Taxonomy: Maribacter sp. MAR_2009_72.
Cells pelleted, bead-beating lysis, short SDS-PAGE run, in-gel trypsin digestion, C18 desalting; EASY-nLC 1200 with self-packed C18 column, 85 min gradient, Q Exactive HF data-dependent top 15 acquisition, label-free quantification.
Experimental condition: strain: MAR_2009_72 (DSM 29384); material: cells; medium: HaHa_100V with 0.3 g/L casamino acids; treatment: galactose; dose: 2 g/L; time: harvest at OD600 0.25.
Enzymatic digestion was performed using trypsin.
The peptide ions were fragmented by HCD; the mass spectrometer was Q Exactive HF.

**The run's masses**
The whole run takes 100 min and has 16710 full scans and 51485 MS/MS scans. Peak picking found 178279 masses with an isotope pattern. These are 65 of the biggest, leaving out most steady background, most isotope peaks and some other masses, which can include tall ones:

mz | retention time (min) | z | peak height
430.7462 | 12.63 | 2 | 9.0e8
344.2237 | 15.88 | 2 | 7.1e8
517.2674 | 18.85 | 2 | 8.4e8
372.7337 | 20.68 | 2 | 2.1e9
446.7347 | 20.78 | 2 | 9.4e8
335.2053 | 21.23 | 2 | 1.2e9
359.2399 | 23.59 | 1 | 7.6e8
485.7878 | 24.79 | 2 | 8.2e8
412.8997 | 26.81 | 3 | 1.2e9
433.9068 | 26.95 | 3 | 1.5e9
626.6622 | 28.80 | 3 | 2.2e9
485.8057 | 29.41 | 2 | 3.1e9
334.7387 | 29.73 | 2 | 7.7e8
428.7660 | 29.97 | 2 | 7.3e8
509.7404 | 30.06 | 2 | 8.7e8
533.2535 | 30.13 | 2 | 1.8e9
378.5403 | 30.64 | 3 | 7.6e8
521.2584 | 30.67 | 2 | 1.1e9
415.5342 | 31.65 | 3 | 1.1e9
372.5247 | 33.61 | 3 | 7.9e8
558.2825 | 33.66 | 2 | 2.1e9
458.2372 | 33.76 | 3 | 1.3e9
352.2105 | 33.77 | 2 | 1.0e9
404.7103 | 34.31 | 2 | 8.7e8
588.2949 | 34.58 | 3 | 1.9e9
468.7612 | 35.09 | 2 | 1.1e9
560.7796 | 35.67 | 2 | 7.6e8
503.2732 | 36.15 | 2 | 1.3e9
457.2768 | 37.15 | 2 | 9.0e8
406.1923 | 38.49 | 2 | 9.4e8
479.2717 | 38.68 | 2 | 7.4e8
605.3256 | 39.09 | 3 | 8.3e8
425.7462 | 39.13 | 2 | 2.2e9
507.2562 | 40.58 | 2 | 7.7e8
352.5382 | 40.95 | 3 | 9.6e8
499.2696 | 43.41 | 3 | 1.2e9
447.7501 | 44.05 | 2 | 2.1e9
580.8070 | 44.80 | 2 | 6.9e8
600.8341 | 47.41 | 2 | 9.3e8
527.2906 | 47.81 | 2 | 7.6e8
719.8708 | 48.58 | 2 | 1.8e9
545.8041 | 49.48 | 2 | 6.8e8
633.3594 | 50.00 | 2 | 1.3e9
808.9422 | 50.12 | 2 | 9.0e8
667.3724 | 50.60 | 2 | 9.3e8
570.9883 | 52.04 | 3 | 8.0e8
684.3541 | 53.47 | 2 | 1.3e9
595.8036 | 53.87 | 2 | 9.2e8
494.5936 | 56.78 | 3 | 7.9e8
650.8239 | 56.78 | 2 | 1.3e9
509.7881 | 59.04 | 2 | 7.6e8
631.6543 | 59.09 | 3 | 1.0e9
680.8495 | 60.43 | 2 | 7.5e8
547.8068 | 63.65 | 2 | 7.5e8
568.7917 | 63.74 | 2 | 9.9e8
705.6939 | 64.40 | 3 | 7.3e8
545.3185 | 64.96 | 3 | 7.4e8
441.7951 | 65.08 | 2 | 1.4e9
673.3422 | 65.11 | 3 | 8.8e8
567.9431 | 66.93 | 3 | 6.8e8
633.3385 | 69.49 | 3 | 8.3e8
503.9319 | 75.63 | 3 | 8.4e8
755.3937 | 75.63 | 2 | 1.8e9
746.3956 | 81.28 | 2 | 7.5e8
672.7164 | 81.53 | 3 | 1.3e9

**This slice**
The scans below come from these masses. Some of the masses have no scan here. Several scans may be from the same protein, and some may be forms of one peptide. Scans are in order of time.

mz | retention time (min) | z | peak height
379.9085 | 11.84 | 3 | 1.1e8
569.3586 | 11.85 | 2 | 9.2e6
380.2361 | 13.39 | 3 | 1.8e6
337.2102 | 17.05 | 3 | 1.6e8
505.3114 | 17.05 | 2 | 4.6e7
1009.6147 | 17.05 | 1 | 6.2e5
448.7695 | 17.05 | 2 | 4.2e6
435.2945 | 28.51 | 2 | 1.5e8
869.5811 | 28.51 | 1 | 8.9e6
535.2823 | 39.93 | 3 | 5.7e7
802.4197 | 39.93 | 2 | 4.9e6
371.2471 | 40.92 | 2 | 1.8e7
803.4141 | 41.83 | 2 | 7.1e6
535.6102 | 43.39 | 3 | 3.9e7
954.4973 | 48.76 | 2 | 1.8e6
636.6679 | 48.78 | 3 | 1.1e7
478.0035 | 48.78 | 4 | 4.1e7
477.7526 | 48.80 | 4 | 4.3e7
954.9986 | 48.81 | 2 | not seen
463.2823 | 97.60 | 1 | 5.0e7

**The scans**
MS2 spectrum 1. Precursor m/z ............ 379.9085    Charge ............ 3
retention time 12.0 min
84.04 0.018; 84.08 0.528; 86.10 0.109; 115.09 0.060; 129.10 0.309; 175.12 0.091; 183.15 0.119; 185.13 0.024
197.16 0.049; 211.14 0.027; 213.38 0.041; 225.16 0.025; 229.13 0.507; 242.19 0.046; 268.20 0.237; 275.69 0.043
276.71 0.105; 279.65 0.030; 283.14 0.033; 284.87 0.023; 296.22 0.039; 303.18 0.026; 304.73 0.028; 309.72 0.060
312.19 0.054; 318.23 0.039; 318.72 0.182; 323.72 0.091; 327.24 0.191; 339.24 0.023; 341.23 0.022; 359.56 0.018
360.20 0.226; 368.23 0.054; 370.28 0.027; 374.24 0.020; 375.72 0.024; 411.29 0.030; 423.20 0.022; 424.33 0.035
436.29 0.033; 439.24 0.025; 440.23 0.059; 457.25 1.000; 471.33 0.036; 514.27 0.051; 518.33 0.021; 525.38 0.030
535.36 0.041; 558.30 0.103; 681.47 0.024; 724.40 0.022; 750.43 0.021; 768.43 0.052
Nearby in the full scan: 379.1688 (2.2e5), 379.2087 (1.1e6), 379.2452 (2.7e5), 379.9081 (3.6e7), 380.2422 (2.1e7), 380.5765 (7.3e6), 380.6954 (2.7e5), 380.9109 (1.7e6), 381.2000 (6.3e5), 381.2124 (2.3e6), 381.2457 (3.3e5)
What it could be:
* KLKPITPGQR (prob. 0.99)
Protein: Large ribosomal subunit protein uL2 (rplB, A0A1H4N920, Maribacter dokdonensis)
Assigned peaks:
- Imm-Q-NH3, 84.04
- Imm-K-NH3, 84.08
- Imm-L/I, 86.10
- y1, 175.12
- int. PI-CO, 183.15
- int. PI, 211.14
- b2-NH3, 225.16
- y4(2+), 229.13
- b2, 242.19
- y5(2+), 279.65
- int. PGQ, 283.14
- y2, 303.18
- int. PIT, 312.19
- int. LKP, 339.24
- b6(2+), 341.23
- y3, 360.20
- b3, 370.28
- precursor-NH3(3+), 374.24
- y7-H2O(2+), 375.72
- y4-H2O, 439.24
- y4-NH3, 440.23
- y4, 457.25
- y5, 558.30
- b6, 681.47
- y7-H2O, 750.43
- y7, 768.43

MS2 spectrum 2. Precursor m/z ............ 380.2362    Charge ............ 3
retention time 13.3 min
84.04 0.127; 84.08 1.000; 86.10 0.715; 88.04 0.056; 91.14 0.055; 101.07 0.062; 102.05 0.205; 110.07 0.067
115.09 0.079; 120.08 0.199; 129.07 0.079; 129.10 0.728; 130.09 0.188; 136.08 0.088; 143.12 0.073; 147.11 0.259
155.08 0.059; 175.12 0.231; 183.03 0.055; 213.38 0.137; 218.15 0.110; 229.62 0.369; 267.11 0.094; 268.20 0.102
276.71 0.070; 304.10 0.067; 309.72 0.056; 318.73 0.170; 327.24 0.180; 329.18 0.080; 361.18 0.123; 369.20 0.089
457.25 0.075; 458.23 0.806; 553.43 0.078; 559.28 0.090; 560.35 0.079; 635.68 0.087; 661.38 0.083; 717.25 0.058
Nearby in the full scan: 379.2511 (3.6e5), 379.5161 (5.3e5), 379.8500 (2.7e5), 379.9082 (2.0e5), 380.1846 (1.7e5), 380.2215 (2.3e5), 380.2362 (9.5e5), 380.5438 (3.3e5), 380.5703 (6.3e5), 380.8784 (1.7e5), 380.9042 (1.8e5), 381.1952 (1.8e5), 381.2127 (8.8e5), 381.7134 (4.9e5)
Against scan 1, the neutral mass is about 0.98 Da heavier. Recurring here: that scan's y1. Moved by the same mass, divided by the ion's charge: that scan's y3 to 361.18, y4 to 458.23, y4(2+) to 229.62, y5 to 559.28.
What it could be:
* KLKPITPGQ(deam)R (prob. 0.75)
Protein: Large ribosomal subunit protein uL2 (rplB, A0A1H4N920, Maribacter dokdonensis), if the peptide is right
Assigned peaks:
- Imm-K-NH3, 84.08
- Imm-L/I, 86.10
- y1, 175.12
- y4(2+), 229.62
- y3, 361.18
- y4, 458.23
- y5, 559.28

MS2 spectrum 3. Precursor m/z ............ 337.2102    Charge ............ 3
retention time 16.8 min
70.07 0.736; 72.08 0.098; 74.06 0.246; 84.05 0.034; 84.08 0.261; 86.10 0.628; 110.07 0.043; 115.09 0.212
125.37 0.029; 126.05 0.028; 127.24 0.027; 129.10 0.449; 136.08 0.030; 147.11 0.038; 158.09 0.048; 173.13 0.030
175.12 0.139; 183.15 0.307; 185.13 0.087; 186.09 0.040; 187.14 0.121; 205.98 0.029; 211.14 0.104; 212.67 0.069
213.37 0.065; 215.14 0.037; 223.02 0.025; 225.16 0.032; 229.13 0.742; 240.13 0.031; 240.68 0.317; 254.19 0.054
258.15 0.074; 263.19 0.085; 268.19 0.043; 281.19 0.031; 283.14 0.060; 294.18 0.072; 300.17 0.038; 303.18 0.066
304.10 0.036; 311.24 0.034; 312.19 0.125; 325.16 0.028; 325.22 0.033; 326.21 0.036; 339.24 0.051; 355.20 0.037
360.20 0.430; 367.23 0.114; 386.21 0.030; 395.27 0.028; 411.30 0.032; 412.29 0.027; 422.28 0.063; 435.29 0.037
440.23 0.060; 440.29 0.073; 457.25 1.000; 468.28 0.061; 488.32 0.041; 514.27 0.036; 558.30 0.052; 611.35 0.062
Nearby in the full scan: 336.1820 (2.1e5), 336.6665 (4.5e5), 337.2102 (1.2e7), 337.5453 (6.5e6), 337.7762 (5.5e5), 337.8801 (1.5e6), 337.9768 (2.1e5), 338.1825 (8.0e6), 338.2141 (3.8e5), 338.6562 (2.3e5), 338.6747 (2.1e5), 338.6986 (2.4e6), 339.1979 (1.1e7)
Relative to scan 1, this peptide measures about 128.09 Da lighter. The peaks in common include that scan's y1, y2, y3, y4, y4(2+) and y5.
What it could be:
* LKPITPGQR (prob. 0.98)
Protein: Large ribosomal subunit protein uL2 (rplB, A0A1H4N920, Maribacter dokdonensis)
Assigned peaks:
- Imm-P, 70.07
- Imm-T, 74.06
- Imm-Q-NH3, 84.05
- Imm-K-NH3, 84.08
- Imm-L/I, 86.10
- y1-NH3, 158.09
- y1, 175.12
- int. PI-CO, 183.15
- int. GQ, 186.09
- int. IT-CO, 187.14
- int. PI, 211.14
- int. IT, 215.14
- b2-NH3, 225.16
- y4(2+), 229.13
- b5-H2O(2+), 268.19
- int. PGQ, 283.14
- int. PIT-H2O, 294.18
- y2, 303.18
- a3, 311.24
- int. PIT, 312.19
- b3, 339.24
- y3, 360.20
- b4-NH3, 435.29
- y4-NH3, 440.23
- int. KPIT, 440.29
- y4, 457.25
- y5, 558.30

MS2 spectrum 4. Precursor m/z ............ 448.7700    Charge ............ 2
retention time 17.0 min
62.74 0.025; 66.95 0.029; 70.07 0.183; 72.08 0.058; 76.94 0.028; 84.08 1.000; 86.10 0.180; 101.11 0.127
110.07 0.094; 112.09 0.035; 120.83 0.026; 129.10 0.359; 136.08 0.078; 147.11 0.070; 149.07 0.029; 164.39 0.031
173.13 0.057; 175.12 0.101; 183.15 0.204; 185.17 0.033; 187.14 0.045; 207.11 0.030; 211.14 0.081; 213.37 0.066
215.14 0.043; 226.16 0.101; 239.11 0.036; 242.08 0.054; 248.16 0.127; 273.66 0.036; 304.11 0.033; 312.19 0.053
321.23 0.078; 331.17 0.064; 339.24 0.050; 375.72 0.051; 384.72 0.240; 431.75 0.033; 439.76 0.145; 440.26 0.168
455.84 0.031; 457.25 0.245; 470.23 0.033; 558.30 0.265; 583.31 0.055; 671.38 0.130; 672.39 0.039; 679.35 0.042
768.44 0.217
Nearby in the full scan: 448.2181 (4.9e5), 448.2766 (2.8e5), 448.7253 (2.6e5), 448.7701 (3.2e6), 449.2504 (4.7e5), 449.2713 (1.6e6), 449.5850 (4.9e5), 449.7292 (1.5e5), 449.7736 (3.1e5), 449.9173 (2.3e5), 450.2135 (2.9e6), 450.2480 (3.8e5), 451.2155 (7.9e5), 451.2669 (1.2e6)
Relative to scan 3, the neutral mass is about 113.08 Da lighter. The two peak together, so the shorter may have broken off the longer in the ion source. Shared peaks include that scan's y1, y4 and y5. Moved by the same mass: that scan's b3 to 226.16 (b2 here).
What it could be:
* KPITPGQR (prob. 0.99)
Protein: Large ribosomal subunit protein uL2 (rplB, A0A1H4N920, Maribacter dokdonensis)
Assigned peaks:
- Imm-P, 70.07
- Imm-K-NH3, 84.08
- Imm-L/I, 86.10
- a1, 101.11
- Imm-R-NH3, 112.09
- y1, 175.12
- int. PI-CO, 183.15
- int. IT-CO, 187.14
- int. PI, 211.14
- int. IT, 215.14
- b2, 226.16
- int. PIT, 312.19
- b3-H2O, 321.23
- b3, 339.24
- y7-H2O(2+), 375.72
- y7(2+), 384.72
- precursor-H2O(2+), 439.76
- precursor-NH3(2+), 440.26
- y4, 457.25
- y5, 558.30
- y6, 671.38
- y7, 768.44

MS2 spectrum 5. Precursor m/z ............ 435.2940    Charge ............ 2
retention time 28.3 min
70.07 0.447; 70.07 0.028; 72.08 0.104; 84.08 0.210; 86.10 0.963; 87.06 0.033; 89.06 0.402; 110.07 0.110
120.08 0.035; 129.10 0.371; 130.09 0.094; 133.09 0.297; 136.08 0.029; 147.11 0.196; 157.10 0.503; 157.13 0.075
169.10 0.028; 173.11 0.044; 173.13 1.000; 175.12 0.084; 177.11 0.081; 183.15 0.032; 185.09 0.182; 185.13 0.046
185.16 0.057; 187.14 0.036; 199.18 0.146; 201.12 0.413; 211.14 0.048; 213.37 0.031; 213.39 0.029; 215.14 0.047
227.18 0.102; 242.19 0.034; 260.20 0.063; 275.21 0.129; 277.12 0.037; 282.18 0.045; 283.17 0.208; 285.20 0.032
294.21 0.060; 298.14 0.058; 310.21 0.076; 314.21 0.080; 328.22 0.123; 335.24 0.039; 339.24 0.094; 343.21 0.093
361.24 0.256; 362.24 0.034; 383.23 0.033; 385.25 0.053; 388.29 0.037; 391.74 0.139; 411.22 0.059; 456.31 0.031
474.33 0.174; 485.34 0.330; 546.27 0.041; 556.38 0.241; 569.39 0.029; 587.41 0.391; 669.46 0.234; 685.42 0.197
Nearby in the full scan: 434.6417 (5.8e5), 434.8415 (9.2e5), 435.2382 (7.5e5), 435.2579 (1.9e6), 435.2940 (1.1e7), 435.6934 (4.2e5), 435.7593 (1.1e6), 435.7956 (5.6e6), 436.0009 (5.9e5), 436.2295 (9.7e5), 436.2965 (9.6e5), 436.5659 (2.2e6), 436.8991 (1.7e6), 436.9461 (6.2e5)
What it could be:
* SLLAPLKK (prob. 0.99)
Protein: Large ribosomal subunit protein uL2 (rplB, A0A1H4N920, Maribacter dokdonensis)
Assigned peaks:
- Imm-P, 70.07
- Imm-K-NH3, 84.08
- Imm-L/I, 86.10
- y1-H2O, 129.10
- y1-NH3, 130.09
- y1, 147.11
- int. LA-CO, 157.13
- int. AP, 169.10
- a2, 173.13
- int. PL-CO, 183.15
- int. LA, 185.13
- int. LL-CO, 199.18
- b2, 201.12
- int. PL, 211.14
- int. LL, 227.18
- int. LK, 242.19
- y2, 275.21
- int. LAP, 282.18
- b3, 314.21
- y6(2+), 335.24
- int. PLK, 339.24
- b7(2+), 362.24
- y3, 388.29
- y4, 485.34
- y5, 556.38
- y6, 669.46

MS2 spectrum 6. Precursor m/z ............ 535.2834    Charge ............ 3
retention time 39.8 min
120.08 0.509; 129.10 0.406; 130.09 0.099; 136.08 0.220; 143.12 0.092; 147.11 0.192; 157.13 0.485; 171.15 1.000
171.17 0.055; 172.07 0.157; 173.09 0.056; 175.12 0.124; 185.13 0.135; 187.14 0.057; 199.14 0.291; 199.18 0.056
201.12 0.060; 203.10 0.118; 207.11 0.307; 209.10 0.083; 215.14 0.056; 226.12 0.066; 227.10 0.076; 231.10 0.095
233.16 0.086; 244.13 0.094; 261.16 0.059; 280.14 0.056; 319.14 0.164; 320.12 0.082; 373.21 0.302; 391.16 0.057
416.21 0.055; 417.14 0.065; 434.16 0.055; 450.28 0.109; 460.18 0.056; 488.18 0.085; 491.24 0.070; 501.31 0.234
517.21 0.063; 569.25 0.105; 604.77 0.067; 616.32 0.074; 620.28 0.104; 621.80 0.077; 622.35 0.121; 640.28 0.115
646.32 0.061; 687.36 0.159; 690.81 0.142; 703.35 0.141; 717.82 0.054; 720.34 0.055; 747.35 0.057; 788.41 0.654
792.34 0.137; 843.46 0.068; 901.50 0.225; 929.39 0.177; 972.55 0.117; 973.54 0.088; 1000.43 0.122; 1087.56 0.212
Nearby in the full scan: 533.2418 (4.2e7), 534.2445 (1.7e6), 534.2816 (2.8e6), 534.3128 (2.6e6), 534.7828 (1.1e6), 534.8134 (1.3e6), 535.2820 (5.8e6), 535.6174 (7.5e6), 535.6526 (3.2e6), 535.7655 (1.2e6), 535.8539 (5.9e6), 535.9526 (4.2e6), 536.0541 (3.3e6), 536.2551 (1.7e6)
What it could be:
* VVNGFDAITADKPEK (prob. 0.99)
Protein: Large ribosomal subunit protein uL2 (rplB, A0A1H4N920, Maribacter dokdonensis)
Assigned peaks:
- Imm-F, 120.08
- y1-H2O, 129.10
- y1-NH3, 130.09
- y1, 147.11
- int. AI-CO, 157.13
- a2, 171.15
- int. NG, 172.07
- int. TA, 173.09
- int. AI, 185.13
- int. IT-CO, 187.14
- b2, 199.14
- int. IT, 215.14
- int. PE, 227.10
- int. DK, 244.13
- int. NGF, 319.14
- int. GFD, 320.12
- y3, 373.21
- int. GFDA, 391.16
- int. TADK, 416.21
- int. NGFD, 434.16
- y4, 501.31
- y5, 616.32
- y12(2+), 646.32
- y6, 687.36
- b7, 703.35
- y7, 788.41
- y8, 901.50
- y9, 972.55
- y10, 1087.56

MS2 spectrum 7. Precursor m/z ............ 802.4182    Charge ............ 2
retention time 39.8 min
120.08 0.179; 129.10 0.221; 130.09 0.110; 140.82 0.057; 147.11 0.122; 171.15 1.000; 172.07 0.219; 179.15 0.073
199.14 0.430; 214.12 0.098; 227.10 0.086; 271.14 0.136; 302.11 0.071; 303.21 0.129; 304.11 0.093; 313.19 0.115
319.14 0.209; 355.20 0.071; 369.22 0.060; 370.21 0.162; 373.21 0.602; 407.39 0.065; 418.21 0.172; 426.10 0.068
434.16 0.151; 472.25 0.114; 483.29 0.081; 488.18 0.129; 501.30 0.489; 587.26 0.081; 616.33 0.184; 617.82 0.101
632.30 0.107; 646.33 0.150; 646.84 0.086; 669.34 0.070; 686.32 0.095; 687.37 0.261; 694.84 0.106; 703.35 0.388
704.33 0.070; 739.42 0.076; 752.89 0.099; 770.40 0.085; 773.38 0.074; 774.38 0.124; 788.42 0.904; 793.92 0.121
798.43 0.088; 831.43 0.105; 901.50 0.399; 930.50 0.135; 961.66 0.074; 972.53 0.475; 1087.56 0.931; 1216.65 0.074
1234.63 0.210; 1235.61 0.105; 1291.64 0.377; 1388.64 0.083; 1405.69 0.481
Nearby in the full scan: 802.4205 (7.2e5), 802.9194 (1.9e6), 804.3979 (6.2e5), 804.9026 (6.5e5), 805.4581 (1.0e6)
Same neutral mass as scan 6, in a different charge state and at about the same time. Shared peaks include scan 6's y4, y5, y6, y7, y8, y9, y10 and y12(2+).
What it could be:
* VVNGFDAITADKPEK (prob. 0.99)
Protein: Large ribosomal subunit protein uL2 (rplB, A0A1H4N920, Maribacter dokdonensis)
Assigned peaks:
- Imm-F, 120.08
- y1-H2O, 129.10
- y1-NH3, 130.09
- y1, 147.11
- a2, 171.15
- int. NG, 172.07
- b2, 199.14
- int. VN, 214.12
- int. PE, 227.10
- int. VNG, 271.14
- b3, 313.19
- int. NGF, 319.14
- b4, 370.21
- y3, 373.21
- int. VNGF, 418.21
- int. NGFD, 434.16
- y4-H2O, 483.29
- y4, 501.30
- y5, 616.33
- y11(2+), 617.82
- b6, 632.30
- y12(2+), 646.33
- b7-NH3, 686.32
- y6, 687.37
- y13-NH3(2+), 694.84
- b7, 703.35
- y14(2+), 752.89
- y7-H2O, 770.40
- y7, 788.42
- y8, 901.50
- y9, 972.53
- y10, 1087.56
- y11, 1234.63
- y12, 1291.64
- y13, 1405.69

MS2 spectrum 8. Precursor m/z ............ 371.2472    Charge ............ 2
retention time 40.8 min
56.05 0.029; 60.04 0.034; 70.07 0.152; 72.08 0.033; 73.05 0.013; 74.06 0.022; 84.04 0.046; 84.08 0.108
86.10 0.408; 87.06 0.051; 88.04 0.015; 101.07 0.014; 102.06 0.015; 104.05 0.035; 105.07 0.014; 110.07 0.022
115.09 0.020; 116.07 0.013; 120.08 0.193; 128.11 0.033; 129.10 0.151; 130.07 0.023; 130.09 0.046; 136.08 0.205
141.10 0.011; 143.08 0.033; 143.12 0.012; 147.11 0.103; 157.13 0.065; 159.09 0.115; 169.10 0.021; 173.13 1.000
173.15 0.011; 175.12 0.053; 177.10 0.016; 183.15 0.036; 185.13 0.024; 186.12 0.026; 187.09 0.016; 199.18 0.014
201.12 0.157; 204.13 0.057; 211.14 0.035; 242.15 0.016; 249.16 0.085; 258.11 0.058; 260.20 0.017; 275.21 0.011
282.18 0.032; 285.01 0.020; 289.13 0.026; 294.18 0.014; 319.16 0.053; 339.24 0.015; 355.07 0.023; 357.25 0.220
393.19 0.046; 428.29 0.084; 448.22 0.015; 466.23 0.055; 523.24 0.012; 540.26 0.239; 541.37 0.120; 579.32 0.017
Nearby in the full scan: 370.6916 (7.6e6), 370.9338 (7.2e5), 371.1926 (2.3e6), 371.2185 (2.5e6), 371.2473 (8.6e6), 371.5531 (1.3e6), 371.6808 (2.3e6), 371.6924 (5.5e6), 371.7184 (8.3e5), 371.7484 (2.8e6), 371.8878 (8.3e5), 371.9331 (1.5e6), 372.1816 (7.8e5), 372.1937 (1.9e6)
Against scan 5, this peptide measures about 128.09 Da lighter. The peaks in common include scan 5's b2 and y1. Shifted by that mass: that scan's y3 to 260.20 (y2 here), y4 to 357.25 (y3 here), y5 to 428.29 (y4 here), y6 to 541.37 (y5 here).
What it could be:
* SLLAPLK (prob. 0.99)
Protein: Large ribosomal subunit protein uL2 (rplB, A0A1H4N920, Maribacter dokdonensis)
Assigned peaks:
- a1, 60.04
- Imm-P, 70.07
- Imm-K-NH3, 84.08
- Imm-L/I, 86.10
- y1-H2O, 129.10
- y1-NH3, 130.09
- int. AP-CO, 141.10
- y1, 147.11
- int. LA-CO, 157.13
- int. AP, 169.10
- a2, 173.13
- int. PL-CO, 183.15
- int. LA, 185.13
- b2, 201.12
- int. PL, 211.14
- y2, 260.20
- int. LAP, 282.18
- y3-H2O, 339.24
- y3, 357.25
- y4, 428.29
- y5, 541.37

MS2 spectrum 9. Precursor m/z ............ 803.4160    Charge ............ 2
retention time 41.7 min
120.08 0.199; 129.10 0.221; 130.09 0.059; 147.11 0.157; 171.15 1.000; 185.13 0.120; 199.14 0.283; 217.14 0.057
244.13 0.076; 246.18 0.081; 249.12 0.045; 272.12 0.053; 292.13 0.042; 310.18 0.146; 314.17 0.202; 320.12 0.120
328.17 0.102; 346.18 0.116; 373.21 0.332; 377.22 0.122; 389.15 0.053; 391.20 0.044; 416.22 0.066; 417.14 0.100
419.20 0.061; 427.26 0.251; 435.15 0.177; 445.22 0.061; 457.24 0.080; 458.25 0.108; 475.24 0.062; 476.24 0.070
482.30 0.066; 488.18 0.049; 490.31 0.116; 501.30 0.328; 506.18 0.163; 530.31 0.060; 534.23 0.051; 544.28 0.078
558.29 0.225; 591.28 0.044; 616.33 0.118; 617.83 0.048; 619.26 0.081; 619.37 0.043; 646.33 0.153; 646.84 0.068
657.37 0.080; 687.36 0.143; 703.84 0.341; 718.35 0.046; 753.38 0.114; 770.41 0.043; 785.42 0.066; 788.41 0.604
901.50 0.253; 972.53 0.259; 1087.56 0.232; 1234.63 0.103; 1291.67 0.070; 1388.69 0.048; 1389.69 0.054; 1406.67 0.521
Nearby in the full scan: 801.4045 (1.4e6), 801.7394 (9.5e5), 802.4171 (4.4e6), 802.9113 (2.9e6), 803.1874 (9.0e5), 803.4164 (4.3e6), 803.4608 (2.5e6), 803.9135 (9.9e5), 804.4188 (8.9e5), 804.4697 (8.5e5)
What it could be:
* VVN(deam)GFDAITADKPEK isolated at M+1 (prob. 0.90)
Protein: Large ribosomal subunit protein uL2 (rplB, A0A1H4N920, Maribacter dokdonensis)
Assigned peaks:
- Imm-F, 120.08
- y1-H2O, 129.10
- y1-NH3, 130.09
- y1, 147.11
- a2, 171.15
- int. AI, 185.13
- b2, 199.14
- int. DK, 244.13
- int. VN(deam)G, 272.12
- b3, 314.17
- int. N(deam)GF, 320.12
- y3, 373.21
- int. N(deam)GFD, 435.15
- y4, 501.30
- y10(2+), 544.28
- y5, 616.33
- y12(2+), 646.33
- y6, 687.36
- y13(2+), 703.84
- y14(2+), 753.38
- y7-H2O, 770.41
- y7, 788.41
- y8, 901.50
- y9, 972.53
- y10, 1087.56
- y11, 1234.63
- y13, 1406.67

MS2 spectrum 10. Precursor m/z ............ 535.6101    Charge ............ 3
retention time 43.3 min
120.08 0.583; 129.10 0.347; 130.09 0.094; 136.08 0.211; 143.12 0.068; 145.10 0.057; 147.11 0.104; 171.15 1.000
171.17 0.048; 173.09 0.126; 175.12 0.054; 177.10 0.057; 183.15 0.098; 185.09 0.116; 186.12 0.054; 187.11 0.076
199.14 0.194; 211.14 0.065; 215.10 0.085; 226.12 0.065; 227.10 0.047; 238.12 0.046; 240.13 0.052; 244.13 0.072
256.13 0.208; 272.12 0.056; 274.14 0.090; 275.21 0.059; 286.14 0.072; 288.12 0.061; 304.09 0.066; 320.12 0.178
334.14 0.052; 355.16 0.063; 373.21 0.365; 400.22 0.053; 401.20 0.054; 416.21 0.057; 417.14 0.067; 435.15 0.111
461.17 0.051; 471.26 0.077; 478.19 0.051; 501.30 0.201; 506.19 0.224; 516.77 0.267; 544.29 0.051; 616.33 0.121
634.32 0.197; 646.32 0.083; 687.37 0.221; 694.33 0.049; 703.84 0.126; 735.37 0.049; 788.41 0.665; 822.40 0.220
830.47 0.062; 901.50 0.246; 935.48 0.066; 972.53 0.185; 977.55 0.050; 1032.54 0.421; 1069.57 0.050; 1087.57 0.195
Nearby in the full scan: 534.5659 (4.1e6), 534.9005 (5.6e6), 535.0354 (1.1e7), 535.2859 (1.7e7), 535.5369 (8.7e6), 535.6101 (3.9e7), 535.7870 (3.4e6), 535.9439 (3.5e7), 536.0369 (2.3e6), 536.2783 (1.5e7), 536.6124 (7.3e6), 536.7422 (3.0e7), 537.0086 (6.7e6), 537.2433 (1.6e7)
Compared with scan 6, the neutral mass is about 0.98 Da heavier. Recurring here: that scan's y4, y5, y6, y7, y8, y9, y10 and y12(2+).
What it could be:
* VVN(deam)GFDAITADKPEK (prob. 0.98)
Protein: Large ribosomal subunit protein uL2 (rplB, A0A1H4N920, Maribacter dokdonensis)
Assigned peaks:
- Imm-F, 120.08
- y1-H2O, 129.10
- y1-NH3, 130.09
- int. TA-CO, 145.10
- y1, 147.11
- a2, 171.15
- int. TA, 173.09
- y3(2+), 187.11
- b2, 199.14
- int. VN(deam), 215.10
- int. PE, 227.10
- int. DK, 244.13
- int. VN(deam)G, 272.12
- int. TAD, 288.12
- int. N(deam)GF, 320.12
- y3, 373.21
- int. DAIT, 401.20
- int. TADK, 416.21
- int. N(deam)GFD, 435.15
- y4, 501.30
- y10(2+), 544.29
- y5, 616.33
- y12(2+), 646.32
- y6, 687.37
- y13(2+), 703.84
- y7, 788.41
- y8, 901.50
- y9, 972.53
- y10, 1087.57

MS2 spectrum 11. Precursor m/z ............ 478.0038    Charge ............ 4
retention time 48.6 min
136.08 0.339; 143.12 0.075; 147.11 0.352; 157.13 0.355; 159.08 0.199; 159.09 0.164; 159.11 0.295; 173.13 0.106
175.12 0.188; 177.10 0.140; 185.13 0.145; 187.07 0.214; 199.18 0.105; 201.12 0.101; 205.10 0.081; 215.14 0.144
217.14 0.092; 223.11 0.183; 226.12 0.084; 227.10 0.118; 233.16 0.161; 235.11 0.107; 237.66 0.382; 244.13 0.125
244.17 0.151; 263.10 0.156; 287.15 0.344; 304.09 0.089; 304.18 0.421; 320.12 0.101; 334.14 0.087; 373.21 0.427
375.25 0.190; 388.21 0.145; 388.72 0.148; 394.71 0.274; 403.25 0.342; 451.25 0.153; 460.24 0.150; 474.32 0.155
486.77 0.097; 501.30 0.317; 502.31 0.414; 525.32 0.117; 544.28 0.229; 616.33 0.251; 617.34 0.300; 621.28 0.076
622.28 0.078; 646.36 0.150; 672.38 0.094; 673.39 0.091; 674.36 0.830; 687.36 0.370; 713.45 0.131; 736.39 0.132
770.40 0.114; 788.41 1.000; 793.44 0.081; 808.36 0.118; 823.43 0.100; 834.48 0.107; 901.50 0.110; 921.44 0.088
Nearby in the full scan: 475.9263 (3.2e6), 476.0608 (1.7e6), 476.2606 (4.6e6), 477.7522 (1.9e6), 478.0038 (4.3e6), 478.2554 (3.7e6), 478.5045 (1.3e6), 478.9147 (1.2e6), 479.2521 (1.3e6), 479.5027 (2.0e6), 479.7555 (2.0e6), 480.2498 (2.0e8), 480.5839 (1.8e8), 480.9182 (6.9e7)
What it could be:
* FRVVN(deam)GFDAITADKPEK isolated at M+1 (prob. 0.90)
Protein: Large ribosomal subunit protein uL2 (rplB, A0A1H4N920, Maribacter dokdonensis)
Assigned peaks:
- y1, 147.11
- int. AI-CO, 157.13
- int. DA-CO, 159.08
- int. GF-CO, 177.10
- int. AI, 185.13
- int. DA, 187.07
- int. GF, 205.10
- int. IT, 215.14
- int. PE, 227.10
- int. FD-CO, 235.11
- int. DK, 244.13
- int. FD, 263.10
- b2-NH3, 287.15
- b2, 304.18
- int. N(deam)GF, 320.12
- int. FDA, 334.14
- y3, 373.21
- a3, 375.25
- y7(2+), 394.71
- b3, 403.25
- y8(2+), 451.25
- a4, 474.32
- y9(2+), 486.77
- y4, 501.30
- b4, 502.31
- y10(2+), 544.28
- y5, 616.33
- b5, 617.34
- b6, 674.36
- y6, 687.36
- y7-H2O, 770.40
- y7, 788.41
- y8, 901.50

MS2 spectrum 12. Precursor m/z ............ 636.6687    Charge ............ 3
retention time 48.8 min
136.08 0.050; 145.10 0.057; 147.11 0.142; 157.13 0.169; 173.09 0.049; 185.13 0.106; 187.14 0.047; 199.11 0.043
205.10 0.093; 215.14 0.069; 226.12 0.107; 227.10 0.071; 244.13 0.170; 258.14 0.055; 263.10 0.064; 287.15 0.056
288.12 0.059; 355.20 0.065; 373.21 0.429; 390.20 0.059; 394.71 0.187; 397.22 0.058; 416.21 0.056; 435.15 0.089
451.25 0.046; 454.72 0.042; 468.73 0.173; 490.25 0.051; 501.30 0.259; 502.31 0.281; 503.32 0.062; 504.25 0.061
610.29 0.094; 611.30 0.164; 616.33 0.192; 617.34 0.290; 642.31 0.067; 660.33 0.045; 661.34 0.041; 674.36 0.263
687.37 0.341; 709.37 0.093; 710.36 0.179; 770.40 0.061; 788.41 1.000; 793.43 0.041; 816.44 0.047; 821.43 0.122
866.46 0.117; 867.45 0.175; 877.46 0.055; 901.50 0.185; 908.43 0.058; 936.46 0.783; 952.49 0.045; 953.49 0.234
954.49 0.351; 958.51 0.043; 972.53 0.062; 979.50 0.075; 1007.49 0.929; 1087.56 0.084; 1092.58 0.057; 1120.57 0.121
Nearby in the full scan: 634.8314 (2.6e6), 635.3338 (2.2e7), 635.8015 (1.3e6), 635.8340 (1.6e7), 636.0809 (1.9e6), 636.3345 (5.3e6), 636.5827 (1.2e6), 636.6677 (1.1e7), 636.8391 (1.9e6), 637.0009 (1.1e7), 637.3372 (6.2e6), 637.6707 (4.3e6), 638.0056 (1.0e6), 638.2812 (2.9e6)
Compared with scan 10, this peptide measures about 303.18 Da heavier. Recurring here: that scan's y3, y4, y5, y6, y7, y8, y9 and y10. Moved by the same mass: that scan's b2 to 502.31 (b4 here).
What it could be:
* FRVVN(deam)GFDAITADKPEK (prob. 0.99)
Protein: Large ribosomal subunit protein uL2 (rplB, A0A1H4N920, Maribacter dokdonensis)
Assigned peaks:
- int. TA-CO, 145.10
- y1, 147.11
- int. AI-CO, 157.13
- int. TA, 173.09
- int. AI, 185.13
- int. IT-CO, 187.14
- int. PE-CO, 199.11
- int. GF, 205.10
- int. IT, 215.14
- int. PE, 227.10
- int. DK, 244.13
- y2-H2O, 258.14
- int. FD, 263.10
- b2-NH3, 287.15
- int. TAD, 288.12
- y3-H2O, 355.20
- y3, 373.21
- y7(2+), 394.71
- int. TADK, 416.21
- int. N(deam)GFD, 435.15
- y8(2+), 451.25
- b8(2+), 468.73
- y4, 501.30
- b4, 502.31
- b9(2+), 504.25
- y5, 616.33
- b5, 617.34
- b6, 674.36
- y6, 687.37
- y7-H2O, 770.40
- y7, 788.41
- a7, 793.43
- b7, 821.43
- y8, 901.50
- b8, 936.46
- precursor(2+), 954.49
- y9, 972.53
- a9, 979.50
- b9, 1007.49
- y10, 1087.56
- a10, 1092.58
- b10, 1120.57

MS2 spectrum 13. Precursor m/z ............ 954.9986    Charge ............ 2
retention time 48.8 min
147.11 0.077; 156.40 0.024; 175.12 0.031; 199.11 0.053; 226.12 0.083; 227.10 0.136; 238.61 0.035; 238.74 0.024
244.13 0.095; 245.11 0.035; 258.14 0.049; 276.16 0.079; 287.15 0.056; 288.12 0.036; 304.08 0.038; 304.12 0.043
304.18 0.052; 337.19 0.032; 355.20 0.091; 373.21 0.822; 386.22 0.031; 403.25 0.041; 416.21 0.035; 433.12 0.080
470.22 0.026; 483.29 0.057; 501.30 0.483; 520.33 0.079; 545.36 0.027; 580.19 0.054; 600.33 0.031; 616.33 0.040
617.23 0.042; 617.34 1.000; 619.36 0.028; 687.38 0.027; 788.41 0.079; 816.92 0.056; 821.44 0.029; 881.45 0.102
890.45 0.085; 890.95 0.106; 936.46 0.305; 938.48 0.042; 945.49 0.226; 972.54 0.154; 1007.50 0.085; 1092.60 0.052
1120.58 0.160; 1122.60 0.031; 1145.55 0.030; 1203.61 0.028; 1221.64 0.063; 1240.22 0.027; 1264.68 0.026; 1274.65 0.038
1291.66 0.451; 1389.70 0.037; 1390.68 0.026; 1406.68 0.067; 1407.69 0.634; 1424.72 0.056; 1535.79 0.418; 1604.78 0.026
What it could be:
* FRVVN(deam)GFDAITADKPEK isolated at M+1 (prob. 0.90)
Protein: Large ribosomal subunit protein uL2 (rplB, A0A1H4N920, Maribacter dokdonensis)
Assigned peaks:
- y1, 147.11
- int. PE-CO, 199.11
- int. PE, 227.10
- int. DK, 244.13
- y2-H2O, 258.14
- y2, 276.16
- b2-NH3, 287.15
- int. TAD, 288.12
- b2, 304.18
- y3-H2O, 355.20
- y3, 373.21
- b3-NH3, 386.22
- b3, 403.25
- int. TADK, 416.21
- int. DKPE, 470.22
- y4-H2O, 483.29
- y4, 501.30
- y5, 616.33
- b5, 617.34
- y6, 687.38
- y7, 788.41
- b15(2+), 816.92
- b7, 821.44
- b16(2+), 881.45
- b8, 936.46
- precursor-H2O(2+), 945.49
- y9, 972.54
- b9, 1007.50
- b10, 1120.58
- b11-H2O, 1203.61
- b11, 1221.64
- b12-H2O, 1274.65
- y12, 1291.66
- b13-H2O, 1389.70
- b13-NH3, 1390.68
- y13, 1406.68
- b13, 1407.69
- b14, 1535.79

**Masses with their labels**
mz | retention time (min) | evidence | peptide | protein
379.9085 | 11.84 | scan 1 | KLKPITPGQR | rplB
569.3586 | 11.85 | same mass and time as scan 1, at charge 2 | KLKPITPGQR | rplB
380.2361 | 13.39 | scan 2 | KLKPITPGQ(deam)R (uncertain) | rplB, if the peptide is right
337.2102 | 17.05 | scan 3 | LKPITPGQR | rplB
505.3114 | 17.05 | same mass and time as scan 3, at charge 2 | LKPITPGQR | rplB
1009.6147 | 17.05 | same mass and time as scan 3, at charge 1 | LKPITPGQR | rplB
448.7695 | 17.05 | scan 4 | KPITPGQR | rplB
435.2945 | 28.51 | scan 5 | SLLAPLKK | rplB
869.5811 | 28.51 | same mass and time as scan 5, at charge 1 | SLLAPLKK | rplB
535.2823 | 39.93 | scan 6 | VVNGFDAITADKPEK | rplB
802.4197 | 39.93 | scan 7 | VVNGFDAITADKPEK | rplB
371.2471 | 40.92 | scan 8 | SLLAPLK | rplB
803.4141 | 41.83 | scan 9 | VVN(deam)GFDAITADKPEK isolated at M+1 | rplB
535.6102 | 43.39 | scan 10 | VVN(deam)GFDAITADKPEK | rplB
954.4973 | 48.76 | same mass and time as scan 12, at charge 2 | FRVVN(deam)GFDAITADKPEK | rplB
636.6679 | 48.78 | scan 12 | FRVVN(deam)GFDAITADKPEK | rplB
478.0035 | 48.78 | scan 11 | FRVVN(deam)GFDAITADKPEK isolated at M+1 | rplB
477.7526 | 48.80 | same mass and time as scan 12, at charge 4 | FRVVN(deam)GFDAITADKPEK | rplB
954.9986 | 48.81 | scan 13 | FRVVN(deam)GFDAITADKPEK isolated at M+1 | rplB
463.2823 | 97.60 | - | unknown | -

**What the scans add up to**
- Scans 1, 3, 4, 5, 6, 7, 8, 9, 10, 11, 12 and 13: 7 peptides of Large ribosomal subunit protein uL2 (rplB, A0A1H4N920, Maribacter dokdonensis). These scans cover residues 5-39 of its 274 residues. Scan 2 may belong here too.